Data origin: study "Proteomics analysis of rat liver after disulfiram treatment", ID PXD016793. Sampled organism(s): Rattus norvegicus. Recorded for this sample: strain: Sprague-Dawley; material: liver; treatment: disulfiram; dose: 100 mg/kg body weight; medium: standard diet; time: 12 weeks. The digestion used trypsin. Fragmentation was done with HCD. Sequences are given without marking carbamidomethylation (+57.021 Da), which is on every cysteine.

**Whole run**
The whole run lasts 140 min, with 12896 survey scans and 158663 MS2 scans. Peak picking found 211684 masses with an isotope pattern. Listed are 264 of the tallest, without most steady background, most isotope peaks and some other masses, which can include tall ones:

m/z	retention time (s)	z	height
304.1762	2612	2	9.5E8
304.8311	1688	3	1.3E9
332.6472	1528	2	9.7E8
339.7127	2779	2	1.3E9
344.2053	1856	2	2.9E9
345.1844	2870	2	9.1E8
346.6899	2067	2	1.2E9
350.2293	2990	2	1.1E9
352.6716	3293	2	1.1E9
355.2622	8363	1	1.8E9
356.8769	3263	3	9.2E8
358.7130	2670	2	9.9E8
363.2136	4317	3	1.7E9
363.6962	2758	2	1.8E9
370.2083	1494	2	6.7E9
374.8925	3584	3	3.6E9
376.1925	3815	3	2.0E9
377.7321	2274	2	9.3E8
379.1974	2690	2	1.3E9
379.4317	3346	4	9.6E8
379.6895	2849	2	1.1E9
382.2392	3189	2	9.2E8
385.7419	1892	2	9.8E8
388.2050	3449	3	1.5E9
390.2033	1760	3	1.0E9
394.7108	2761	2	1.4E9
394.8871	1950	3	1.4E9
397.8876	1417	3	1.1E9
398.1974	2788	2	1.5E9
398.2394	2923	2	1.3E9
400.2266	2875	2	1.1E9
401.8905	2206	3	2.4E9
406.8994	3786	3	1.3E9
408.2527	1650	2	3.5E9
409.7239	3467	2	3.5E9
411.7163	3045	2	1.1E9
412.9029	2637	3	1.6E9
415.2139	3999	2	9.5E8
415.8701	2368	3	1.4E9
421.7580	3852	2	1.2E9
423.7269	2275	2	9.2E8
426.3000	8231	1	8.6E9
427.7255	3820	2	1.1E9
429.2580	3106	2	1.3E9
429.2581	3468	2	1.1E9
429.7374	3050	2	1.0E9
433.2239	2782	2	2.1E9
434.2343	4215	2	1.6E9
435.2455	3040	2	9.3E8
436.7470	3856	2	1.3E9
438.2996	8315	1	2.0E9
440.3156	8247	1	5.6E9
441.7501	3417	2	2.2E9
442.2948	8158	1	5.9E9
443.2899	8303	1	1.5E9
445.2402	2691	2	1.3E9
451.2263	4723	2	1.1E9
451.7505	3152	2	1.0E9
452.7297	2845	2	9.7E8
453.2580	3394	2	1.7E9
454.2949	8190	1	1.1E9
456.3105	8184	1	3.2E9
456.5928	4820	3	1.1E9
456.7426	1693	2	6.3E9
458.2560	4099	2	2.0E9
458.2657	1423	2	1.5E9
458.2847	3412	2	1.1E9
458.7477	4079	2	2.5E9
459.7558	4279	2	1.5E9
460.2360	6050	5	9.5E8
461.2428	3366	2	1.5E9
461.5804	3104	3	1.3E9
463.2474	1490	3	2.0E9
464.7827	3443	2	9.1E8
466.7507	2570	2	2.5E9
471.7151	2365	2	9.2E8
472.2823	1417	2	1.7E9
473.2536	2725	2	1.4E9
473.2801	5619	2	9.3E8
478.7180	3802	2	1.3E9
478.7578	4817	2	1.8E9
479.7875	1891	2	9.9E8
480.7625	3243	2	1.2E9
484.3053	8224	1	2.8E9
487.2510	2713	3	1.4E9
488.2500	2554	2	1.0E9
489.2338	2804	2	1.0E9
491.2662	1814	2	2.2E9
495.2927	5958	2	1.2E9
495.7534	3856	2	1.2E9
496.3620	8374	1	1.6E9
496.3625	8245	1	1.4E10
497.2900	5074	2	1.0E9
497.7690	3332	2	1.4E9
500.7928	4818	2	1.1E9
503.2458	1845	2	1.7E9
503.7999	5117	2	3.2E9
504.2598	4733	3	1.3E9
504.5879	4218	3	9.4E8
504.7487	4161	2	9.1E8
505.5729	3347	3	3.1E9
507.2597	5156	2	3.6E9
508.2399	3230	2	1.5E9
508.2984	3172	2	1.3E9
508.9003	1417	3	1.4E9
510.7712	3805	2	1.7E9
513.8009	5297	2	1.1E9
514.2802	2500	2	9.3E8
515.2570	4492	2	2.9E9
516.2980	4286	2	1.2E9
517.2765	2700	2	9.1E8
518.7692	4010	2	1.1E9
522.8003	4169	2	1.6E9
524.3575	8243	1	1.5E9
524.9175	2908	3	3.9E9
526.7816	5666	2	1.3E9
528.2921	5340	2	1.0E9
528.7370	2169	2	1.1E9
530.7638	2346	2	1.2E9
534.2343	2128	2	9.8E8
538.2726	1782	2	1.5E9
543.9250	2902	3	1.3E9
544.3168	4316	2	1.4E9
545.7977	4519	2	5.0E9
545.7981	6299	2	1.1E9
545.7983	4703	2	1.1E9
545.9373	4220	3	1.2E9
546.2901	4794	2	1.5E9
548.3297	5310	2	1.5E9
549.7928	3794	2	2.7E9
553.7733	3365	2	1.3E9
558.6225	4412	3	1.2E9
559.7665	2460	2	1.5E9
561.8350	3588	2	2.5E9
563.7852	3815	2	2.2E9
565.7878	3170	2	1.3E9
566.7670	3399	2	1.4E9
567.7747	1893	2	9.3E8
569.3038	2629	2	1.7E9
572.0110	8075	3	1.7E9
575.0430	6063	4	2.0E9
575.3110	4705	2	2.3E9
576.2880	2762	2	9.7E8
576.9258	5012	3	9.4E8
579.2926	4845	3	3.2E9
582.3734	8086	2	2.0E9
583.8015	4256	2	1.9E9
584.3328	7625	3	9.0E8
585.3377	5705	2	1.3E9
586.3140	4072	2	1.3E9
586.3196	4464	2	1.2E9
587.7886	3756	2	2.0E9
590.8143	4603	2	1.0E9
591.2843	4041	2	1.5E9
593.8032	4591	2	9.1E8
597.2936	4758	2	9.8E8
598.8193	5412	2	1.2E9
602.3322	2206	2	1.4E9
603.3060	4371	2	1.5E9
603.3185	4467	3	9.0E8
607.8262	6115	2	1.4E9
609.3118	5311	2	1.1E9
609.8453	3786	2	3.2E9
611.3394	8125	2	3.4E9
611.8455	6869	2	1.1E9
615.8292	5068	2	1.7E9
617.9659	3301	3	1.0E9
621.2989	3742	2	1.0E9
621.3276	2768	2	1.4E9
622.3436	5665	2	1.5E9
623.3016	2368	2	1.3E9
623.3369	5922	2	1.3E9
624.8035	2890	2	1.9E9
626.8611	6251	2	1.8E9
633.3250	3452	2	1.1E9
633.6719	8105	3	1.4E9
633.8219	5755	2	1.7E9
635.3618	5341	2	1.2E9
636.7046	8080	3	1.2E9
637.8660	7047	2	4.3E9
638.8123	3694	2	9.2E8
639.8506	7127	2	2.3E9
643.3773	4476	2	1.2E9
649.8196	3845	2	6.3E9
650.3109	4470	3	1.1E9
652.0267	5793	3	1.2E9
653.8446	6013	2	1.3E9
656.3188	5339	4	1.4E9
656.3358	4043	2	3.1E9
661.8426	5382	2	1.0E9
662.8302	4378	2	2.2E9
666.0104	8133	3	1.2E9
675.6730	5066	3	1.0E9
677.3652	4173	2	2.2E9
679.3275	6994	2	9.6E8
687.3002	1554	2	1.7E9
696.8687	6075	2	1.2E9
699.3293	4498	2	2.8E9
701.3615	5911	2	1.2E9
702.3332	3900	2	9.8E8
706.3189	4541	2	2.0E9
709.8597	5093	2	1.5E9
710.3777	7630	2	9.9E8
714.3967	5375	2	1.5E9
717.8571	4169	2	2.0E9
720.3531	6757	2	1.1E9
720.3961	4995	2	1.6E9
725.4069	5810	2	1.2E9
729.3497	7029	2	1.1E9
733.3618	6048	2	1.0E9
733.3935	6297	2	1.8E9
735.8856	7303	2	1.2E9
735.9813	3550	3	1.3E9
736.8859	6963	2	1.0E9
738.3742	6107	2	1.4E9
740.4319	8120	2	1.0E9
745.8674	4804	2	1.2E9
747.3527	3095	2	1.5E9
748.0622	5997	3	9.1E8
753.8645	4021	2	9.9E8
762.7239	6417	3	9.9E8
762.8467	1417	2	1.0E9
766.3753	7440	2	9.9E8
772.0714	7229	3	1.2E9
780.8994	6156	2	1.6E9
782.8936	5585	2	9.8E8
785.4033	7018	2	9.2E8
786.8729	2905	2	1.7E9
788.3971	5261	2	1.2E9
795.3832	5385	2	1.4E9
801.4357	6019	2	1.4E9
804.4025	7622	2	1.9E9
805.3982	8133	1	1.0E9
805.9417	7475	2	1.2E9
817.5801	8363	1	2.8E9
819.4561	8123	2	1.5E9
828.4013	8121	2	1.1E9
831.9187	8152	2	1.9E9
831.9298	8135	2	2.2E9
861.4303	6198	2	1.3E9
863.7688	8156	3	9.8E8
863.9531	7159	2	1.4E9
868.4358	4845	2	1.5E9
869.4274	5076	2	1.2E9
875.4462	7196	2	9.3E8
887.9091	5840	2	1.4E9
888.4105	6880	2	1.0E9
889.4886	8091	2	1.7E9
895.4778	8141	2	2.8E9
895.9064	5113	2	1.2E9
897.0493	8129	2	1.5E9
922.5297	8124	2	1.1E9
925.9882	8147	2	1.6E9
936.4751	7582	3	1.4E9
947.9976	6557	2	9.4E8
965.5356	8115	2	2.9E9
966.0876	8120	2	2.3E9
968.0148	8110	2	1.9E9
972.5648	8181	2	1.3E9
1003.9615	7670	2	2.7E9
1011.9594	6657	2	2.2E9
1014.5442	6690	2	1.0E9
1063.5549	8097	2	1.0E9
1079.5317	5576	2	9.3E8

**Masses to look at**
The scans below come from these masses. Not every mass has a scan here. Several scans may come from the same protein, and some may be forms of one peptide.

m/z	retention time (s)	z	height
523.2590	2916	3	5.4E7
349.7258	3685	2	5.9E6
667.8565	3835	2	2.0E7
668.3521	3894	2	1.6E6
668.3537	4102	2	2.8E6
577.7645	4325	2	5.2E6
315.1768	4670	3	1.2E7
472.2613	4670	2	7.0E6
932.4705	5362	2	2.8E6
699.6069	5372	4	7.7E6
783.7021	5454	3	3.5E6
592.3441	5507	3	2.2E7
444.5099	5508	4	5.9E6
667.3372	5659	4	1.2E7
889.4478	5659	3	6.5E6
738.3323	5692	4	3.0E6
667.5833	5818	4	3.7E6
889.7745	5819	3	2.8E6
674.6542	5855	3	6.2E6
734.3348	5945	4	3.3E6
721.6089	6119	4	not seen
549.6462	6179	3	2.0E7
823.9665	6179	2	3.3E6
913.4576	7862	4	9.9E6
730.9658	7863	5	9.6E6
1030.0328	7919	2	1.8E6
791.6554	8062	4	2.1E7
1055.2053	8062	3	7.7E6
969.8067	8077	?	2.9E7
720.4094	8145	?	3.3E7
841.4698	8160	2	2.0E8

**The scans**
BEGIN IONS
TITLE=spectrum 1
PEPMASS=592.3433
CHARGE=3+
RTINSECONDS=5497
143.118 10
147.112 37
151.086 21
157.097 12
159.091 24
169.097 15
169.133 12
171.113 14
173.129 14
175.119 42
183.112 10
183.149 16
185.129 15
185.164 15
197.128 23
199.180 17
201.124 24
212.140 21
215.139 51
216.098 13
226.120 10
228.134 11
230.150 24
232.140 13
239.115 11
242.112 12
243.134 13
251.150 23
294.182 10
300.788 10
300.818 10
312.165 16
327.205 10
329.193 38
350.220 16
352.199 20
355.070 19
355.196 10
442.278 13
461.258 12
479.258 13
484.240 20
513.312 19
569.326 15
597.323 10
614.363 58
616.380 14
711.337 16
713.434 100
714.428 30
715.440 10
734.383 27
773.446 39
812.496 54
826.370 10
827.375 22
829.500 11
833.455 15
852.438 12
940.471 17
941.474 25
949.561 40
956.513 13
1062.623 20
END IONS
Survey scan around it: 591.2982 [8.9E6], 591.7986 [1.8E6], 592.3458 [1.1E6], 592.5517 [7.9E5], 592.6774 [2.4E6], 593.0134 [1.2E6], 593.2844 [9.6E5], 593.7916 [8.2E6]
Putative IDs: {"KTPSGLELHVVTALPGR": "confident, 99%"}
Interpreted peaks: y1 175.119; y2 232.140; y3 329.193; y4 442.278; y5 513.312; y6 614.363; y7 713.434; y8 812.496; y9 949.561; y10 1062.623; y15++ 773.446; b2 230.150; b3 327.205; y3-NH3 312.165; b2-H2O 212.140; internal PSG 242.112; internal LHV 350.220; internal PSGL 355.196; internal ELHV 479.258; internal PSGLE 484.240; internal PSGLEL 597.323

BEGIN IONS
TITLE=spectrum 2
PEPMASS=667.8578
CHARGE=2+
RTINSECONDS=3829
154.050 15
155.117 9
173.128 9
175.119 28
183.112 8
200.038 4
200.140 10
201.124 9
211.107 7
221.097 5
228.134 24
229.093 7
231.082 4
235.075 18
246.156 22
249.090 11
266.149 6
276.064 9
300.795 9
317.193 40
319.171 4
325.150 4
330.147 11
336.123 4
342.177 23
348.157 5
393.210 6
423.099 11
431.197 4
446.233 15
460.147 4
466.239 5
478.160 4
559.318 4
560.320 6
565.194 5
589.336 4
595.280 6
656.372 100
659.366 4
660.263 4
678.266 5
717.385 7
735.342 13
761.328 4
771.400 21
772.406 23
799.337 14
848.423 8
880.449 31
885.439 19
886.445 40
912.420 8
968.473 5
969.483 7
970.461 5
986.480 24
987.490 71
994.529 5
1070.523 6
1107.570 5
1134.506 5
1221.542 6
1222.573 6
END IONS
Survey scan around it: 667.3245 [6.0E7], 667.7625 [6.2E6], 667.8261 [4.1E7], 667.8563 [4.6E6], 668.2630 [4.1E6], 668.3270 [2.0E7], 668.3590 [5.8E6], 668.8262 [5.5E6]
Putative IDs: {"LNNIYQNNLTK": "fairly confident, 90%"}
Interpreted peaks: y5 589.336; y6 717.385; y7 880.449; y9 1107.570; b2 228.134; b3 342.177; b2-NH3 211.107; b3-NH3 325.150; b9-NH3 1070.523; a2 200.140
Likely interfering peptide: LSM[+15.9949]TNDPLEAAR (2+), giving y1 175.119; b2 201.124; y2 246.156; y3 317.193; b3 348.157; y4 446.233; y5 559.318; y6 656.372; y7 771.400; y8 885.439

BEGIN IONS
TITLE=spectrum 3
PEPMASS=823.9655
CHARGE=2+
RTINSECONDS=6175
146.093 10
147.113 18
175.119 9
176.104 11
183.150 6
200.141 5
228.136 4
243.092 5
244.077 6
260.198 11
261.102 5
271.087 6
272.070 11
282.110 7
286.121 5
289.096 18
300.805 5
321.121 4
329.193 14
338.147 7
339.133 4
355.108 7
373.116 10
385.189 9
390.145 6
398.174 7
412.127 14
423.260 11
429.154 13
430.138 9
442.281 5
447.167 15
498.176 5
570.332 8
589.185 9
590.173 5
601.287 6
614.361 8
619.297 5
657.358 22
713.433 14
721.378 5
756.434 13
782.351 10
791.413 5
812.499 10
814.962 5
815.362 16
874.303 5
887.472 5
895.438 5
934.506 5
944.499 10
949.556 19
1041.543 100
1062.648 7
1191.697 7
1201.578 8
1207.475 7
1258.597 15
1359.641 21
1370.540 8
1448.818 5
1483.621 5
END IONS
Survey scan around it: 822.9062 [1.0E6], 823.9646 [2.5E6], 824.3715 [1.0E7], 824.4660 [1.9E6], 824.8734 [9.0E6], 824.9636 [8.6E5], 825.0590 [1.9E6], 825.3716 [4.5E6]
Relative to scan 1, this peptide measures about 128.09 Da lighter. Recurring here: that scan's y1, y3, y4, y6, y7, y8 and y9.
Putative IDs: {"TPSGLELHVVTALPGR": "confident, 99%"}
Interpreted peaks: y1 175.119; y3 329.193; y4 442.281; y6 614.361; y7 713.433; y8 812.499; y9 949.556; y10 1062.648; y11 1191.697; y14 1448.818; b9 934.506; parent-H2O++ 814.962
Likely interfering peptide: QCTGCPGMVSFYIK (2+), giving y1 147.113; y2 260.198; b2 289.096; b3 390.145; y3 423.260; b4 447.167; y4 570.332; y5 657.358; y6 756.434; y7 887.472; y9 1041.543; y10 1201.578; y11 1258.597; y12 1359.641

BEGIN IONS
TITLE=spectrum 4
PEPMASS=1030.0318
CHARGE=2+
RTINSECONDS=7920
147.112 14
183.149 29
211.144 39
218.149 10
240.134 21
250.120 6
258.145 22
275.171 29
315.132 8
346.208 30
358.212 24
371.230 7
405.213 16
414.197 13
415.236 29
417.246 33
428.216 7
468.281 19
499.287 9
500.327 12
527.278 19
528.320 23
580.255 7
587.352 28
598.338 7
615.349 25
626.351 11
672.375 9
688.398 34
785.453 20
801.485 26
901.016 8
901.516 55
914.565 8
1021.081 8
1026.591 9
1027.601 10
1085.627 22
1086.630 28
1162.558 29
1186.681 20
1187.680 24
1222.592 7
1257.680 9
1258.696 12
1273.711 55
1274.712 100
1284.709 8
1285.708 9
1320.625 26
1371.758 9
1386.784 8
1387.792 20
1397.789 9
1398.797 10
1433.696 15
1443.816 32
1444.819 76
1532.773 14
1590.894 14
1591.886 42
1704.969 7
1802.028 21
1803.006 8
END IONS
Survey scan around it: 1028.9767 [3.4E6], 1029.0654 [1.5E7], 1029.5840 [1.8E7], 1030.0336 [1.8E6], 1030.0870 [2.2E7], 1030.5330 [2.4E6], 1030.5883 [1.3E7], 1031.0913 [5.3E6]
Putative IDs: {"VGEQIVIGTPGTVLDWCSK": "fairly confident, 90%"}
Interpreted peaks: y1 147.112; y4 580.255; y10 1162.558; y12 1320.625; y13 1433.696; y14 1532.773; b4 414.197; b5 527.278; b6 626.351; a3 258.145; a5 499.287
Likely interfering peptide: KEPLFGISTGNIITGLAAGAK (2+), giving y2 218.149; y3 275.171; y4 346.208; y5 417.246; b4 468.281; y7 587.352; b5 615.349; b6 672.375; y8 688.398; b7 785.453; y9 801.485; y10 914.565; y12 1085.627; y13 1186.681; b12 1257.680; y14 1273.711; y15 1386.784; y16 1443.816

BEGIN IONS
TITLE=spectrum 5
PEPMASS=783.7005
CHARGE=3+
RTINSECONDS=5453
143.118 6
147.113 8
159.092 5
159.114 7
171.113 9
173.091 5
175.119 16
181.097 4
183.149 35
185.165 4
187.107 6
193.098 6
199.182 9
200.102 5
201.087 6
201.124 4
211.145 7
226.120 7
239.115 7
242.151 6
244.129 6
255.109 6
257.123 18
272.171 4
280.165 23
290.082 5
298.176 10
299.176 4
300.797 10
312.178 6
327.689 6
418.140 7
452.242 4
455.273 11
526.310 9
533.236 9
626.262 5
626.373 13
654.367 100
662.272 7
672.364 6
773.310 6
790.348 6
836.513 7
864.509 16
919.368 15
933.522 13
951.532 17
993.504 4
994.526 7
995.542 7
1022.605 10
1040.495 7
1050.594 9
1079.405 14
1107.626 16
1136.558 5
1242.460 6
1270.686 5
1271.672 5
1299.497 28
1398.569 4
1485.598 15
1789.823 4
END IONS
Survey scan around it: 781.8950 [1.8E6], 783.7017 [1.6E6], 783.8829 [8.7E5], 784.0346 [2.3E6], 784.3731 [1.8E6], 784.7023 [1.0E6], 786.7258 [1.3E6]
Putative IDs: {"RGIQAQPISVGYCEQEFEHT": "confident, 99%"}
Interpreted peaks: y2 257.123; y4 533.236; y5 662.272; y6 790.348; y7 919.368; y8 1079.405; y9 1242.460; y10 1299.497; y11 1398.569; y12 1485.598; b4 455.273; b5 526.310; b6 654.367; b6++ 327.689; b8 864.509; b9 951.532; b10 1050.594; b11 1107.626; b12 1270.686; y2-H2O 239.115; y6-NH3 773.310; b9-H2O 933.522; a6 626.373; a8 836.513; a10 1022.605; internal GI-CO 143.118; internal SV-CO 159.114; internal GI 171.113; internal PI-CO 183.149; internal SV 187.107; internal QA 200.102; internal IS 201.124; internal PI 211.145; internal QP 226.120; internal IQ 242.151; internal SVG 244.129; internal PIS-H2O 280.165; internal CE 290.082; internal PIS 298.176; internal CEQ 418.140

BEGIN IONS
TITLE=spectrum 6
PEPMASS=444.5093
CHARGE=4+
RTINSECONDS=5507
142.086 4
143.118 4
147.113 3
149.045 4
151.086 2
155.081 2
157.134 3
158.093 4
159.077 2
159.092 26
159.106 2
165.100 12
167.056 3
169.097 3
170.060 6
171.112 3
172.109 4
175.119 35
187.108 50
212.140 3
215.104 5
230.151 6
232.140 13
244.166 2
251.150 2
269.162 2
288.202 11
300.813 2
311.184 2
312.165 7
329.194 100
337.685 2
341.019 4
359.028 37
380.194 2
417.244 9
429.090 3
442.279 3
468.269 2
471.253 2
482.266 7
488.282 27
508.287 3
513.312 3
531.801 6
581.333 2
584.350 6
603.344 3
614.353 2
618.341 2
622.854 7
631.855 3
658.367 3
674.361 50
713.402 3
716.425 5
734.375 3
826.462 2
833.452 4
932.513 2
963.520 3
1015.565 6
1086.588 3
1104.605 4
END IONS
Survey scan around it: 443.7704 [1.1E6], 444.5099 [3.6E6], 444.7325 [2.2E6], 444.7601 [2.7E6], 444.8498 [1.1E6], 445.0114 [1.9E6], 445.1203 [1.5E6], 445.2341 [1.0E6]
Same neutral mass as scan 1, in a different charge state and at about the same time. Shared peaks include scan 1's b2, y1, y2, y3, y4, y5 and y6.
Putative IDs: {"KTPSGLELHVVTALPGR": "confident, 99%"}
Interpreted peaks: y1 175.119; y2 232.140; y3 329.194; y3++ 165.100; y4 442.279; y5 513.312; y6 614.353; b2 230.151; b5 471.253; b6 584.350; b8 826.462; b9 963.520; b9++ 482.266; b10++ 531.801; b11++ 581.333; b12++ 631.855; y1-NH3 158.093; y3-H2O 311.184; y3-NH3 312.165; y9-NH3 932.513; b2-H2O 212.140; b12-H2O++ 622.854; b13-H2O++ 658.367; internal GL-CO 143.118; internal PG 155.081; internal GL 171.112; internal LH 251.150; internal ELH 380.194

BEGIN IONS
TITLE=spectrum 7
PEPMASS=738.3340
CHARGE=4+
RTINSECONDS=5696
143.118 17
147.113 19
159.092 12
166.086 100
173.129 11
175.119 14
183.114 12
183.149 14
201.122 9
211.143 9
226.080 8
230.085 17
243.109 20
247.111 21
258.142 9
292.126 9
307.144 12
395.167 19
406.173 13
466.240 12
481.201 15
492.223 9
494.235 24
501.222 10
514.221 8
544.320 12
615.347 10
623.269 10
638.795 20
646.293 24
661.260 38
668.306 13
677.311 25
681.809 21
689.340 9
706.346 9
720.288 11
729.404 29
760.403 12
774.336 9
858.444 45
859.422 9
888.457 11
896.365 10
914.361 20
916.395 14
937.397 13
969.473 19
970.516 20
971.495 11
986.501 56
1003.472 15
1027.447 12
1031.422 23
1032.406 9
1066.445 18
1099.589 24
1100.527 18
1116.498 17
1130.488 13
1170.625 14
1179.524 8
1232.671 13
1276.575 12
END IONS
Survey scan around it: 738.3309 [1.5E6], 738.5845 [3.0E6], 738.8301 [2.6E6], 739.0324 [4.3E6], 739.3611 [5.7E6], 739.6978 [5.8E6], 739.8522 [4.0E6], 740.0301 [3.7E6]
Putative IDs: {"VM[+15.9949]WNTAVHSEFIHDHVDYGFQNCK": "fairly confident, 90%"}
Interpreted peaks: y1 147.113; y2 307.144; y7 916.395; y8 1031.422; y9 1130.488; y18++ 1116.498; b2 247.111; b2-CH4SO 183.114; imm(W) 159.092

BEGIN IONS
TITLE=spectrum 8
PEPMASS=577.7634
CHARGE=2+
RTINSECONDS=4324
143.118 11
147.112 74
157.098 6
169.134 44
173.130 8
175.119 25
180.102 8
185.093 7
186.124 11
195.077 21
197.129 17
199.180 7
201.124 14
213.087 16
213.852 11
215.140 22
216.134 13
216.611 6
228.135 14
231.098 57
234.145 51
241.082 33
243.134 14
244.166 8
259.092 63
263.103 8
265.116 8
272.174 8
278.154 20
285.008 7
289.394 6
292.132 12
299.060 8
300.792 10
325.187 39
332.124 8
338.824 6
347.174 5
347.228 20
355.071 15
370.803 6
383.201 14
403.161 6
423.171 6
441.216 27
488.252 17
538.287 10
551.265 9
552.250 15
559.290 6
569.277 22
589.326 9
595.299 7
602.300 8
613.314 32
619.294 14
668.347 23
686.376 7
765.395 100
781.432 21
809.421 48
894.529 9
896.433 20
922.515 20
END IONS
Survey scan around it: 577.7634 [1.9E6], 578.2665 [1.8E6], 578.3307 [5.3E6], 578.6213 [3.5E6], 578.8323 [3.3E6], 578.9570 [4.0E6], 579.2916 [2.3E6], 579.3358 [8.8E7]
Putative IDs: {"EEMPVQYMK": "confident, 99%"}
Interpreted peaks: y1 147.112; y2 278.154; y3 441.216; y4 569.277; y5 668.347; y6 765.395; y6++ 383.201; y7 896.433; b2 259.092; y4-H2O 551.265; y4-NH3 552.250; b2-H2O 241.082; a2 231.098; internal PVQ 325.187; internal QYM 423.171; internal PVQY 488.252; internal PVQYM 619.294

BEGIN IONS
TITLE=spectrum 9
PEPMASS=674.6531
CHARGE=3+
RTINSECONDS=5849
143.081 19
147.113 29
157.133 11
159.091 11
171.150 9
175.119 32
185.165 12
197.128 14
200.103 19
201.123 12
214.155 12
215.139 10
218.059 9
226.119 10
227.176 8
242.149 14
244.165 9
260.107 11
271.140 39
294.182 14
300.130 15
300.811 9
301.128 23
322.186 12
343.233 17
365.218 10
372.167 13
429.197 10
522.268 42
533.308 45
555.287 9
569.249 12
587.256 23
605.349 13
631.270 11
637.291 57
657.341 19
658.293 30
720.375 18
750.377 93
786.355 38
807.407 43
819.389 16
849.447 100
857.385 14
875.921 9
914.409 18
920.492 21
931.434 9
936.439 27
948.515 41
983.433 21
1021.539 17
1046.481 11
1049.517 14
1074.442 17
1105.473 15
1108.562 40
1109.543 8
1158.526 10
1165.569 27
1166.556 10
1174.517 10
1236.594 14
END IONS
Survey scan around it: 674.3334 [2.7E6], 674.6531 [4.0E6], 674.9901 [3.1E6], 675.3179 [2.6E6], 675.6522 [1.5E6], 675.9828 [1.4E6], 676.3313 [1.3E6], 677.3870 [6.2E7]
Putative IDs: {"YHAGSAAQAGCVVLDEAFR": "confident, 99%"}
Interpreted peaks: y1 175.119; y2 322.186; y4 522.268; y5 637.291; y6 750.377; y7 849.447; y8 948.515; y9 1108.562; y10 1165.569; y11 1236.594; b2 301.128; b3 372.167; b6 587.256; b7 658.293; b8 786.355; b9 857.385; b9++ 429.197; b10 914.409; b11 1074.442; b6-H2O 569.249; internal AA 143.081; internal AQ 200.103; internal GC 218.059; internal CV 260.107; internal AAQ 271.140

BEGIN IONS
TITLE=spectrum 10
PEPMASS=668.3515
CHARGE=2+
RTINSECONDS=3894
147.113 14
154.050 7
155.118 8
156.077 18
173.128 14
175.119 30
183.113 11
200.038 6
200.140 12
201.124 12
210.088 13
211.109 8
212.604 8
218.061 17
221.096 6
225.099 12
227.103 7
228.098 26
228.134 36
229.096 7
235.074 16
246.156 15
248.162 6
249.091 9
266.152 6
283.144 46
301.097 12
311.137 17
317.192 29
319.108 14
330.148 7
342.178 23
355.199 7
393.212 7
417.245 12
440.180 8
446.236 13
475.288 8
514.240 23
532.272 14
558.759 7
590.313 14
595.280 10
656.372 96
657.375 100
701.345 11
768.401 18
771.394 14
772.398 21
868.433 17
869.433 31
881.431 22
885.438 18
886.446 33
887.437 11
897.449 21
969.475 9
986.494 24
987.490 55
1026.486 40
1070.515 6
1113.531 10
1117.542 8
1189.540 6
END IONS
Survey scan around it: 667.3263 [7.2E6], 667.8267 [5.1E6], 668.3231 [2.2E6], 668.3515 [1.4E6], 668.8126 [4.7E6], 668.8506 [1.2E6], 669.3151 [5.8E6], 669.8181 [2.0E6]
Against scan 2, this peptide measures about 0.99 Da heavier. Recurring here: scan 2's b2 and b3. Moved by the same mass: that scan's y5 to 590.313, y7 to 881.431.
Putative IDs: {"LNNIYQN[+0.9840]NLTK": "fairly confident, 85%"}
Interpreted peaks: y1 147.113; y2 248.162; y4 475.288; y5 590.313; y7 881.431; b2 228.134; b3 342.178; y6-NH3 701.345; b2-NH3 211.109; b9-H2O 1070.515; a2 200.140

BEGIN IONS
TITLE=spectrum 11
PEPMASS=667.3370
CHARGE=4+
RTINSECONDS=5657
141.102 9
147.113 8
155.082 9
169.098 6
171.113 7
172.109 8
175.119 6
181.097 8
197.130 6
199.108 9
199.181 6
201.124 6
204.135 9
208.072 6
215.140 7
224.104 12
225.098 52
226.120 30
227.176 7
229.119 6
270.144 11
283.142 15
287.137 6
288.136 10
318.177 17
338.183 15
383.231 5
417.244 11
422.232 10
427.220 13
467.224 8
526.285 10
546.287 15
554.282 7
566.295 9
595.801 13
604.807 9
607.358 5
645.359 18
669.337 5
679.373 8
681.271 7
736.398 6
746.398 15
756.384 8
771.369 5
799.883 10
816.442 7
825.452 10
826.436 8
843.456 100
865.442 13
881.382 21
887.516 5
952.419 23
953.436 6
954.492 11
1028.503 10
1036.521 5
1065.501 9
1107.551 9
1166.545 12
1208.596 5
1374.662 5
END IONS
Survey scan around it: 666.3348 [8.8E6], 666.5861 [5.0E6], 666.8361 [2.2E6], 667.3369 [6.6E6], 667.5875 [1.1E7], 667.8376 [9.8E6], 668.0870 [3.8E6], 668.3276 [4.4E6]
Putative IDs: {"SHIEVIHGYATFADGPQPTVEVNGK": "confident, 99%"}
Interpreted peaks: y1 147.113; y2 204.135; y3 318.177; y4 417.244; y5 546.287; y6 645.359; y7 746.398; y8 843.456; y8++ 422.232; b2 225.098; b3 338.183; b4 467.224; b5 566.295; b6 679.373; b7 816.442; b9 1036.521; b10 1107.551; b10++ 554.282; b11 1208.596; b11++ 604.807; b14++ 771.369; b15++ 799.883; y8-H2O 825.452; y8-NH3 826.436; y9-NH3 954.492; b11-H2O++ 595.801; b12-H2O++ 669.337; internal GP 155.082; internal PT-CO 171.113; internal PT-H2O 181.097; internal PT 199.108; internal TV 201.124; internal PQ 226.120; internal EV 229.119; internal GPQ 283.142; internal PTVE 427.220; internal PTVEV 526.285
Likely interfering peptide: ASFYEEYGVIR (2+), giving y1 175.119; y5 607.358; y6 736.398; y7 865.442; y8 1028.503

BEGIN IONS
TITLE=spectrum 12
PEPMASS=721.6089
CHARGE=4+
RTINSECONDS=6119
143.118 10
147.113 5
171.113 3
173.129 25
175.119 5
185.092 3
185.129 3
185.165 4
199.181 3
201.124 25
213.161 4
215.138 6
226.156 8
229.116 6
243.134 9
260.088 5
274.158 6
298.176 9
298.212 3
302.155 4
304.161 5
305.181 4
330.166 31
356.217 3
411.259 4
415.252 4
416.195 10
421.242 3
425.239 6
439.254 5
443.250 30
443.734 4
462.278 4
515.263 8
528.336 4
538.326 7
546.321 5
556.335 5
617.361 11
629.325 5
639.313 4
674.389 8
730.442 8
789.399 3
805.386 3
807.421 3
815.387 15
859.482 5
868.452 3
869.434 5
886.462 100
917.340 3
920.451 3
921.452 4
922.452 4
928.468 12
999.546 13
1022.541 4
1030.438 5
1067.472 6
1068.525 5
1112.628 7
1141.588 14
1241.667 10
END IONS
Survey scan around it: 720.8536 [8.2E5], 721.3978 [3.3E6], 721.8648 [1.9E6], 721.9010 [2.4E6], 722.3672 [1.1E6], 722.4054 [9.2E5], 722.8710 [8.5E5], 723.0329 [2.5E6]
Putative IDs: {"VEPADRHPQCLCLSPTYELALQTGK": "fairly confident, 90%"}
Interpreted peaks: y1 147.113; y3 305.181; y5 546.321; y6 617.361; y7 730.442; y8 859.482; y9 1022.541; b2 229.116; b7 805.386; y8-H2O++ 421.242; a2 201.124; a3 298.176
Likely interfering peptide: TVELLPDGAANLTK (2+), giving b3 330.166; b4 443.250; b5 556.335; y8 789.399; y9 886.462; y10 999.546; y11 1112.628; y12 1241.667

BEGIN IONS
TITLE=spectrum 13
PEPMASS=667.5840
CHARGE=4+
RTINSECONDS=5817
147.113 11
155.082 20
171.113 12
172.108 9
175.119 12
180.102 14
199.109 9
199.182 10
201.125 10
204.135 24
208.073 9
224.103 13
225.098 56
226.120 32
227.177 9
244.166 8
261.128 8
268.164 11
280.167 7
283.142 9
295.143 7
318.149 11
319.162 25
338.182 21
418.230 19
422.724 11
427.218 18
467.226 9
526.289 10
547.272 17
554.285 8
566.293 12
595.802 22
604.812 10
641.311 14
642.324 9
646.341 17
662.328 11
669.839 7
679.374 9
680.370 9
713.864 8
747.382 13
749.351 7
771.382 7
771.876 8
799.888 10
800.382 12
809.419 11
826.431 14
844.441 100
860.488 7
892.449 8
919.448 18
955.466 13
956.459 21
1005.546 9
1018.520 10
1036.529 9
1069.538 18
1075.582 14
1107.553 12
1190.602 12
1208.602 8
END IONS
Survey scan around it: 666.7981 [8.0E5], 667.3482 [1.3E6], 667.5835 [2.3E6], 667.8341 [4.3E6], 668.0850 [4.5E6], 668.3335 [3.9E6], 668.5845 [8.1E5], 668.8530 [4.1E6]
Compared with scan 11, the neutral mass is about 0.99 Da heavier. Shared peaks include that scan's b10, b10++, b11, b11++, b14++, b15++, y1 and y2. Moved by the same mass: that scan's y3 to 319.162, y4 to 418.230, y5 to 547.272, y6 to 646.341, y7 to 747.382.
Putative IDs: {"SHIEVIHGYATFADGPQPTVEVN[+0.9840]GK": "confident, 99%"}
Interpreted peaks: y1 147.113; y2 204.135; y3 319.162; y4 418.230; y5 547.272; y6 646.341; y7 747.382; y8 844.441; y8++ 422.724; b2 225.098; b3 338.182; b4 467.226; b5 566.293; b6 679.374; b9 1036.529; b10 1107.553; b10++ 554.285; b11 1208.602; b11++ 604.812; b13++ 713.864; b14++ 771.382; b15++ 799.888; y8-H2O 826.431; y9-NH3 955.466; y15-H2O++ 771.876; b9-H2O 1018.520; b11-H2O 1190.602; b11-H2O++ 595.802; internal GP 155.082; internal PT-CO 171.113; internal PT 199.109; internal TV 201.125; internal PQ 226.120; internal GPQ 283.142; internal PTVE 427.218; internal PTVEV 526.289; internal PTVEVN[+0.9840] 641.311; b15++ 13C 800.382

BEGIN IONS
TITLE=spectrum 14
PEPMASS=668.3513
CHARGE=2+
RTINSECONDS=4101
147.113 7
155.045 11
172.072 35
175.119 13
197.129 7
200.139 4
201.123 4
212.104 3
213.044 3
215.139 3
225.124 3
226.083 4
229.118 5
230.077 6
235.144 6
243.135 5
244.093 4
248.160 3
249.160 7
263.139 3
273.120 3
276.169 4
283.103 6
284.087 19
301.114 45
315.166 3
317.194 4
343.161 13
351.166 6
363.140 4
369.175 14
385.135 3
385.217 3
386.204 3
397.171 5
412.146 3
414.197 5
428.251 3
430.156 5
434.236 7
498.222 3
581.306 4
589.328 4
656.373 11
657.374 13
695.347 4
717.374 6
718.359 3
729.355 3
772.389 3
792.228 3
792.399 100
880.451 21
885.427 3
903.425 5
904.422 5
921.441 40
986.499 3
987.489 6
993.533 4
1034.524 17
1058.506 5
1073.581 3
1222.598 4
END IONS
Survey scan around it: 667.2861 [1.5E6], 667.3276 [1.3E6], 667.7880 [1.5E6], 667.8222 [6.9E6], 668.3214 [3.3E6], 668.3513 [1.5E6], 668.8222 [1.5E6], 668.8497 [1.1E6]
Compared with scan 2, this peptide measures about 0.99 Da heavier. The peaks in common include scan 2's y5 and y7. Shifted by that mass: that scan's b2 to 229.118, b3 to 343.161.
Putative IDs: {"LN[+0.9840]NIYQNNLTK": "leaning, 80%"}
Interpreted peaks: y1 147.113; y2 248.160; y5 589.328; y7 880.451; y8 993.533; y10 1222.598; b2 229.118; b3 343.161; b6-H2O 729.355; a2 201.123; a3 315.166

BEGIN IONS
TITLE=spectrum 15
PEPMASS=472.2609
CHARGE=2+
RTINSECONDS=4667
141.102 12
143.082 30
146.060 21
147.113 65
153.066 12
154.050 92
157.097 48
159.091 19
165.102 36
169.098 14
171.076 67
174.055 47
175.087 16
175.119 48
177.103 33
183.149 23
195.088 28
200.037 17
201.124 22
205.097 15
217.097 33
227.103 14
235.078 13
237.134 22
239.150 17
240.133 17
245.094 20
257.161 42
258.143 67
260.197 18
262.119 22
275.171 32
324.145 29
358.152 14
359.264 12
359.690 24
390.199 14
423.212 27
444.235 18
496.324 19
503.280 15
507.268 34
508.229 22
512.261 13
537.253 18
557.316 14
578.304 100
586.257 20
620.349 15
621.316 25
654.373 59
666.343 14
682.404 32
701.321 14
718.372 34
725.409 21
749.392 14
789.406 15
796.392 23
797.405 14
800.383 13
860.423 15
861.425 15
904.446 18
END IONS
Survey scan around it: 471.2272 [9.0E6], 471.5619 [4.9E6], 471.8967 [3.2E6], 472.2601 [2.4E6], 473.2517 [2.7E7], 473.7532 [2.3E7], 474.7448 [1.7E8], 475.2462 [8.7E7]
Putative IDs: {"FNWHVIK": "fairly confident, 90%"}
Interpreted peaks: y1 147.113; y2 260.197; y3 359.264; y4 496.324; y5 682.404; b2 262.119; b6 797.405; b2-NH3 245.094; b6-H2O++ 390.199; imm(W) 159.091

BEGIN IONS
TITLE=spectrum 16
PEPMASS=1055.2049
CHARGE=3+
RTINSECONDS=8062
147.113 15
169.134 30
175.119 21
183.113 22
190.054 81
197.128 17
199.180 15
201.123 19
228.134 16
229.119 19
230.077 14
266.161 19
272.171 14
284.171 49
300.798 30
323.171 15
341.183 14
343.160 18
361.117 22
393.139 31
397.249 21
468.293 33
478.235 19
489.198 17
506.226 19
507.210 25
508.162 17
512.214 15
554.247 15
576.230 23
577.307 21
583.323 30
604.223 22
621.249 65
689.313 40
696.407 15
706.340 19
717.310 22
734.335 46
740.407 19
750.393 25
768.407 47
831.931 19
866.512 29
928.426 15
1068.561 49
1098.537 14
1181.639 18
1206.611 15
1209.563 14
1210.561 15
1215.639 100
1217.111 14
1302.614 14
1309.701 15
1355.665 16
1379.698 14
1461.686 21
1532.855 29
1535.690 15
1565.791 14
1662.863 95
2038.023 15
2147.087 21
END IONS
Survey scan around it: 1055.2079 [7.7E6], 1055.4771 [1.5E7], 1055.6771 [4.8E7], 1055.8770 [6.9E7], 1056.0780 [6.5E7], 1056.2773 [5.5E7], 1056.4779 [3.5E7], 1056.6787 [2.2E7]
Putative IDs: {"LDYDNIPTVVFSHPPIGTVGLTEDEAVHK": "fairly confident, 90%"}
Interpreted peaks: y1 147.113; y2 284.171; y5 583.323; y8 928.426; y10 1098.537; y13 1355.665; y15 1565.791; y16 1662.863; y16++ 831.931; y23++ 1215.639; b2 229.119; b4 507.210; b5 621.249; b6 734.335; y2-H2O 266.161; y23-H2O++ 1206.611; b4-H2O 489.198; b5-NH3 604.223; b6-NH3 717.310; a2 201.123; a6 706.340; internal DNI 343.160; internal YDN 393.139; internal YDNI 506.226; internal DYDN 508.162

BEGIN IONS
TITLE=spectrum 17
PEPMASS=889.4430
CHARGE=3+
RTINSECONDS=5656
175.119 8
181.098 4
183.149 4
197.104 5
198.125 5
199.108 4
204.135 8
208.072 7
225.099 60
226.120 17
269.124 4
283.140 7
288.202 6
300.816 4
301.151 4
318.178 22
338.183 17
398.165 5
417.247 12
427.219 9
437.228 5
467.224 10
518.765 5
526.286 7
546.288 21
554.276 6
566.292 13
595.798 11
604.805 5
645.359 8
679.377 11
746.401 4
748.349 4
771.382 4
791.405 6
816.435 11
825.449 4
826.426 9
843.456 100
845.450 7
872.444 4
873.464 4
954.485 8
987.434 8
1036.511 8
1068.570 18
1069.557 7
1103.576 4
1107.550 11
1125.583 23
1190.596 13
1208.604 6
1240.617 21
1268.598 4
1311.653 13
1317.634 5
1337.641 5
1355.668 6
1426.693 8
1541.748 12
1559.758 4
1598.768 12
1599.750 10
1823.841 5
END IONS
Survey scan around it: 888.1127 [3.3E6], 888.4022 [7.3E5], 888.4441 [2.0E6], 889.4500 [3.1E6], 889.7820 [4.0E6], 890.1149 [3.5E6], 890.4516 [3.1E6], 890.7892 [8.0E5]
Same neutral mass as scan 11, at another charge and at about the same time. Recurring here: scan 11's b14++, y2, y3, y4, y5, y6, y7 and y8.
Putative IDs: {"SHIEVIHGYATFADGPQPTVEVNGK": "confident, 99%"}
Interpreted peaks: y2 204.135; y3 318.178; y4 417.247; y5 546.288; y6 645.359; y7 746.401; y8 843.456; y10 1068.570; y11 1125.583; y12 1240.617; y13 1311.653; y15 1559.758; b2 225.099; b3 338.183; b4 467.224; b5 566.292; b6 679.377; b7 816.435; b8 873.464; b8++ 437.228; b9 1036.511; b9++ 518.765; b10 1107.550; b10++ 554.276; b11 1208.604; b11++ 604.805; b12 1355.668; b13 1426.693; b14 1541.748; b14++ 771.382; b15 1598.768; b17 1823.841; y3-NH3 301.151; y8-H2O 825.449; y8-NH3 826.426; y9-NH3 954.485; b11-H2O 1190.596; b11-H2O++ 595.798; b12-H2O 1337.641; a2 197.104; internal PT-H2O 181.098; internal PQ-CO 198.125; internal PT 199.108; internal PQ 226.120; internal GPQ 283.140; internal DGPQ 398.165; internal PTVE 427.219; internal PTVEV 526.286

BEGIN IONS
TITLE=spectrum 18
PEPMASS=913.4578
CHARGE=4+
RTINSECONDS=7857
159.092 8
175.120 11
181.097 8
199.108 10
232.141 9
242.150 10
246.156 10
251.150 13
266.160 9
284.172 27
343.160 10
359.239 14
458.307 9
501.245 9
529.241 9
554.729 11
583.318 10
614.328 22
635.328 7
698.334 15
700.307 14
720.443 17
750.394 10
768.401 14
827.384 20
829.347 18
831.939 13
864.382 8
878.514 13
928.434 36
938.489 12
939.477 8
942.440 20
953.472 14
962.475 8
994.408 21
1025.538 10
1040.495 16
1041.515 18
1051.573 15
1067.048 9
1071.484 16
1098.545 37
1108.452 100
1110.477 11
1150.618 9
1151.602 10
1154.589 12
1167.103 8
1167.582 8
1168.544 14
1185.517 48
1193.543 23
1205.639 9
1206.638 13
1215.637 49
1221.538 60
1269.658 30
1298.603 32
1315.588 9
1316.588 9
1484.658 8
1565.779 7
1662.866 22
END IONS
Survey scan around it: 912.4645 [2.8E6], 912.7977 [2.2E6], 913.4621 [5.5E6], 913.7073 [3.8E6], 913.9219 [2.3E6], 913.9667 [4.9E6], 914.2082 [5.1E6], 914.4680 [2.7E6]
Compared with scan 16, the neutral mass is about 487.21 Da heavier. The peaks in common include that scan's y2, y5, y8, y10, y16, y16++ and y23++. Moved by the same mass: scan 16's b4 to 994.408 (b8 here), b5 to 1108.452 (b9 here), b6 to 1221.538 (b10 here).
Putative IDs: {"EDSRLDYDNIPTVVFSHPPIGTVGLTEDEAVHK": "fairly confident, 90%"}
Interpreted peaks: y2 284.172; y5 583.318; y6 698.334; y7 827.384; y8 928.434; y9 1041.515; y10 1098.545; y16 1662.866; y16++ 831.939; y20++ 1067.048; y22++ 1167.103; y23++ 1215.637; b8 994.408; b9 1108.452; b9++ 554.729; b10 1221.538; y2-H2O 266.160; y23-H2O++ 1206.638; b21-NH3++ 1168.544; a10 1193.543; internal PT-H2O 181.097; internal PT 199.108; internal DNI 343.160
Likely interfering peptide: SEGYLYTPQASSAEVEM[+15.9949]SAYVVLAR (3+), giving y1 175.120; y2 246.156; y3 359.239; y4 458.307; y6 720.443; y9 1025.538; y10 1154.589; b14 1484.658

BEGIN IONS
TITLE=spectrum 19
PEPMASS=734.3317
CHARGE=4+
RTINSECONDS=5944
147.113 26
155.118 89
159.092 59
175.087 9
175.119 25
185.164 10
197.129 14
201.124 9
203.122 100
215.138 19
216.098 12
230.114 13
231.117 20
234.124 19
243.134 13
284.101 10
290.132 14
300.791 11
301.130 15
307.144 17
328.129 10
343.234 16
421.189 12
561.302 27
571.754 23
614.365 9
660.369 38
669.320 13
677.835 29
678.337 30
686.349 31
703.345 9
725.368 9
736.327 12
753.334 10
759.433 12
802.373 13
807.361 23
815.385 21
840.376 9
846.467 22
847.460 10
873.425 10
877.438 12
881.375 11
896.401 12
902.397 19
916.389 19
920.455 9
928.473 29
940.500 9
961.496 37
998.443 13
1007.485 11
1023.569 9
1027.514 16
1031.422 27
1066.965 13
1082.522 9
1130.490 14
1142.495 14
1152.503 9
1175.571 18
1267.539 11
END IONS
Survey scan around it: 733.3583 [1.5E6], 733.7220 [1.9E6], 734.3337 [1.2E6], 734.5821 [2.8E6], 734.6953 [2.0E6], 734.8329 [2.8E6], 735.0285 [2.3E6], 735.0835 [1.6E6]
Against scan 7, this peptide measures about 16.01 Da lighter. Shared peaks include that scan's y1, y2, y7, y8 and y9.
Putative IDs: {"VMWNTAVHSEFIHDHVDYGFQNCK": "fairly confident, 90%"}
Interpreted peaks: y1 147.113; y2 307.144; y3 421.189; y6 753.334; y7 916.389; y8 1031.422; y9 1130.490; y10 1267.539; y16++ 998.443; y17++ 1066.965; b2 231.117; a2 203.122; imm(W) 159.092
Likely interfering peptide: LTHFPTVSGSPASLADSMQQK (3+), giving b2 215.138; y6 736.327; y7 807.361; y8 920.455; y9 1007.485; b10 1027.514; y11 1175.571

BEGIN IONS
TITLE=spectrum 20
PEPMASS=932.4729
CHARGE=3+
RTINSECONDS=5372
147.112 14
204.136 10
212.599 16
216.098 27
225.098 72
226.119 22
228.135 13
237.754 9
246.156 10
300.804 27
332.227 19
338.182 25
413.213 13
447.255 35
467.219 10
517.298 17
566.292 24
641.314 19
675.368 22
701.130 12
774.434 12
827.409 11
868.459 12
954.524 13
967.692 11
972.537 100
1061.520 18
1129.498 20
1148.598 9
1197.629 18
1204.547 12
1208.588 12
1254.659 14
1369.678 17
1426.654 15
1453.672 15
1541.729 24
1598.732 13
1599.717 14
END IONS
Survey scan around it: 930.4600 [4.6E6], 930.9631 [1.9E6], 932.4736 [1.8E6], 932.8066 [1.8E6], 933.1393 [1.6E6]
Against scan 13, this peptide measures about 128.09 Da heavier. The peaks in common include that scan's b2, b3, b4, b5, b11 and y1. Shifted by that mass: scan 13's y2 to 332.227 (y3 here), y3 to 447.255 (y4 here), y5 to 675.368 (y6 here), y6 to 774.434 (y7 here), y8 to 972.537 (y9 here).
Putative IDs: {"SHIEVIHGYATFADGPQPTVEVN[+0.9840]GKK": "confident, 98%"}
Interpreted peaks: y1 147.112; y3 332.227; y4 447.255; y6 675.368; y7 774.434; y9 972.537; y11 1197.629; y12 1254.659; y13 1369.678; b2 225.098; b3 338.182; b4 467.219; b5 566.292; b11 1208.588; b14 1541.729; b15 1598.732; y9-H2O 954.524; internal PQ 226.119; internal PTVEVN[+0.9840] 641.314

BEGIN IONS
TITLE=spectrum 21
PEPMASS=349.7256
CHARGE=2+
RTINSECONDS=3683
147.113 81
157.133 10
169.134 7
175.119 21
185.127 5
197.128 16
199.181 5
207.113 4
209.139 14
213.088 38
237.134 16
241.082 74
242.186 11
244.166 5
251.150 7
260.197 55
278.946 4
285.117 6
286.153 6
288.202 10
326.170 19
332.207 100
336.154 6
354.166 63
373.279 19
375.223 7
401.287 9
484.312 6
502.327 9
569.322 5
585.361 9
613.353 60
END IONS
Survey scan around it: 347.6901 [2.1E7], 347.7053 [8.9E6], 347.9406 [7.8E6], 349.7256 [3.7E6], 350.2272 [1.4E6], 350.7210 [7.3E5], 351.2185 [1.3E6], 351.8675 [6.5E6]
Putative IDs: no confident match

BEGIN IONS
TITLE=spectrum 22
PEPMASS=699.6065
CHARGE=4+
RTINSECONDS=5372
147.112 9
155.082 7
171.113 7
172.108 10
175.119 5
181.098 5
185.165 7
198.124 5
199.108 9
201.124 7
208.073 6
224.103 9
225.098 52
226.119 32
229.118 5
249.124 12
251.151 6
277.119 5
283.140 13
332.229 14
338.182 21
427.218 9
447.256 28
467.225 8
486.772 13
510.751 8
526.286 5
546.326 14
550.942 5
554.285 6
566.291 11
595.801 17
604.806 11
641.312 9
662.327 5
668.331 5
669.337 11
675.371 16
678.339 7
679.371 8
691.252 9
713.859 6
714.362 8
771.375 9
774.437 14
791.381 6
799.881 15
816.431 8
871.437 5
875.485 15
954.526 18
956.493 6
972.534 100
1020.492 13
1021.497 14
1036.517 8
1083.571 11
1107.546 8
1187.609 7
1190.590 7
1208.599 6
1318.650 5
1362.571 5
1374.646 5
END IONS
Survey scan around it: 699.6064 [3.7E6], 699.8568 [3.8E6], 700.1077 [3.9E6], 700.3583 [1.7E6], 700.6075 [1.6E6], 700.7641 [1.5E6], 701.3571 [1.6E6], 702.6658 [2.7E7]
Same neutral mass as scan 20, at another charge and at about the same time. Recurring here: scan 20's b5, b11, y1, y3, y4, y6, y7 and y9.
Putative IDs: {"SHIEVIHGYATFADGPQPTVEVN[+0.9840]GKK": "tentative, 50%"}
Interpreted peaks: y1 147.112; y3 332.229; y4 447.256; y5 546.326; y6 675.371; y7 774.437; y8 875.485; y9 972.534; y9++ 486.772; b2 225.098; b3 338.182; b4 467.225; b5 566.291; b6 679.371; b7 816.431; b9 1036.517; b10 1107.546; b10++ 554.285; b11 1208.599; b11++ 604.806; b12++ 678.339; b13++ 713.859; b14++ 771.375; b15++ 799.881; y9-H2O 954.526; y10-NH3 1083.571; y17-H2O++ 871.437; b11-H2O 1190.590; b11-H2O++ 595.801; b12-H2O++ 669.337; internal GP 155.082; internal PT-CO 171.113; internal PT-H2O 181.098; internal PQ-CO 198.124; internal PT 199.108; internal TV 201.124; internal PQ 226.119; internal EV 229.118; internal TF 249.124; internal HI 251.151; internal GPQ 283.140; internal PTVE 427.218; internal PTVEV 526.286; internal PTVEVN[+0.9840] 641.312; b13++ 13C 714.362

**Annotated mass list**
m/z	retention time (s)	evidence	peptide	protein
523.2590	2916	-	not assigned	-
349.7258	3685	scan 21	not assigned	-
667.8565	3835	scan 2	LNNIYQNNLTK	Gsr
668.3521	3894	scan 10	LNNIYQN[+0.9840]NLTK	Gsr
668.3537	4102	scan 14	LN[+0.9840]NIYQNNLTK (uncertain)	Gsr, if the peptide is right
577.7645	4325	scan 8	EEMPVQYMK	Hexa
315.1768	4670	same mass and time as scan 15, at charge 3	FNWHVIK	Gsr
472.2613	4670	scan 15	FNWHVIK	Gsr
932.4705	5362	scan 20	SHIEVIHGYATFADGPQPTVEVN[+0.9840]GKK	Gsr
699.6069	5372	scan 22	SHIEVIHGYATFADGPQPTVEVN[+0.9840]GKK (uncertain)	Gsr, if the peptide is right
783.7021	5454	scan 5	RGIQAQPISVGYCEQEFEHT	Hexa
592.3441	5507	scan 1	KTPSGLELHVVTALPGR	Gsr
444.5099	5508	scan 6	KTPSGLELHVVTALPGR	Gsr
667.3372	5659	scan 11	SHIEVIHGYATFADGPQPTVEVNGK	Gsr
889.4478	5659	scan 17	SHIEVIHGYATFADGPQPTVEVNGK	Gsr
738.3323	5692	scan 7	VM[+15.9949]WNTAVHSEFIHDHVDYGFQNCK	Gsr
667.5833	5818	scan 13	SHIEVIHGYATFADGPQPTVEVN[+0.9840]GK	Gsr
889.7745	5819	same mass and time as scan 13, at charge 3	SHIEVIHGYATFADGPQPTVEVN[+0.9840]GK	Gsr
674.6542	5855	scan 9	YHAGSAAQAGCVVLDEAFR	Hexa
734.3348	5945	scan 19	VMWNTAVHSEFIHDHVDYGFQNCK	Gsr
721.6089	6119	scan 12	VEPADRHPQCLCLSPTYELALQTGK	Ddx19a
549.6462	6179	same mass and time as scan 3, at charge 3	TPSGLELHVVTALPGR	Gsr
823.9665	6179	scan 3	TPSGLELHVVTALPGR	Gsr
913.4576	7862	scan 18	EDSRLDYDNIPTVVFSHPPIGTVGLTEDEAVHK	Gsr
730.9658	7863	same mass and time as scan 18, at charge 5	EDSRLDYDNIPTVVFSHPPIGTVGLTEDEAVHK	Gsr
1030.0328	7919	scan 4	VGEQIVIGTPGTVLDWCSK	Ddx19a
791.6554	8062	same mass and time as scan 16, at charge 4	LDYDNIPTVVFSHPPIGTVGLTEDEAVHK	Gsr
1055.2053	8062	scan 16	LDYDNIPTVVFSHPPIGTVGLTEDEAVHK	Gsr
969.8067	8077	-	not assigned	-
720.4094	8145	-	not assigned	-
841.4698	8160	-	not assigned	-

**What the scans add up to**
- Scans 1, 2, 3, 6, 7, 10, 11, 13, 15, 16, 17, 18, 19 and 20: 9 peptides of Glutathione reductase (Gsr, A0A8I6A0A3). These scans cover residues 92-115, 118-124, 134-170, 280-296 and 382-414 of its 502 residues. Scans 14 and 22 may belong here too.
- Scans 4 and 12: 2 peptides of RNA helicase (Ddx19a, A0A8J8Y6U2). These scans cover residues 157-181 and 210-228 of its 480 residues.
- Scans 5, 8 and 9: 3 peptides of Beta-hexosaminidase subunit alpha (Hexa, Q641X3). These scans cover residues 48-66, 393-401 and 509-528 of its 528 residues.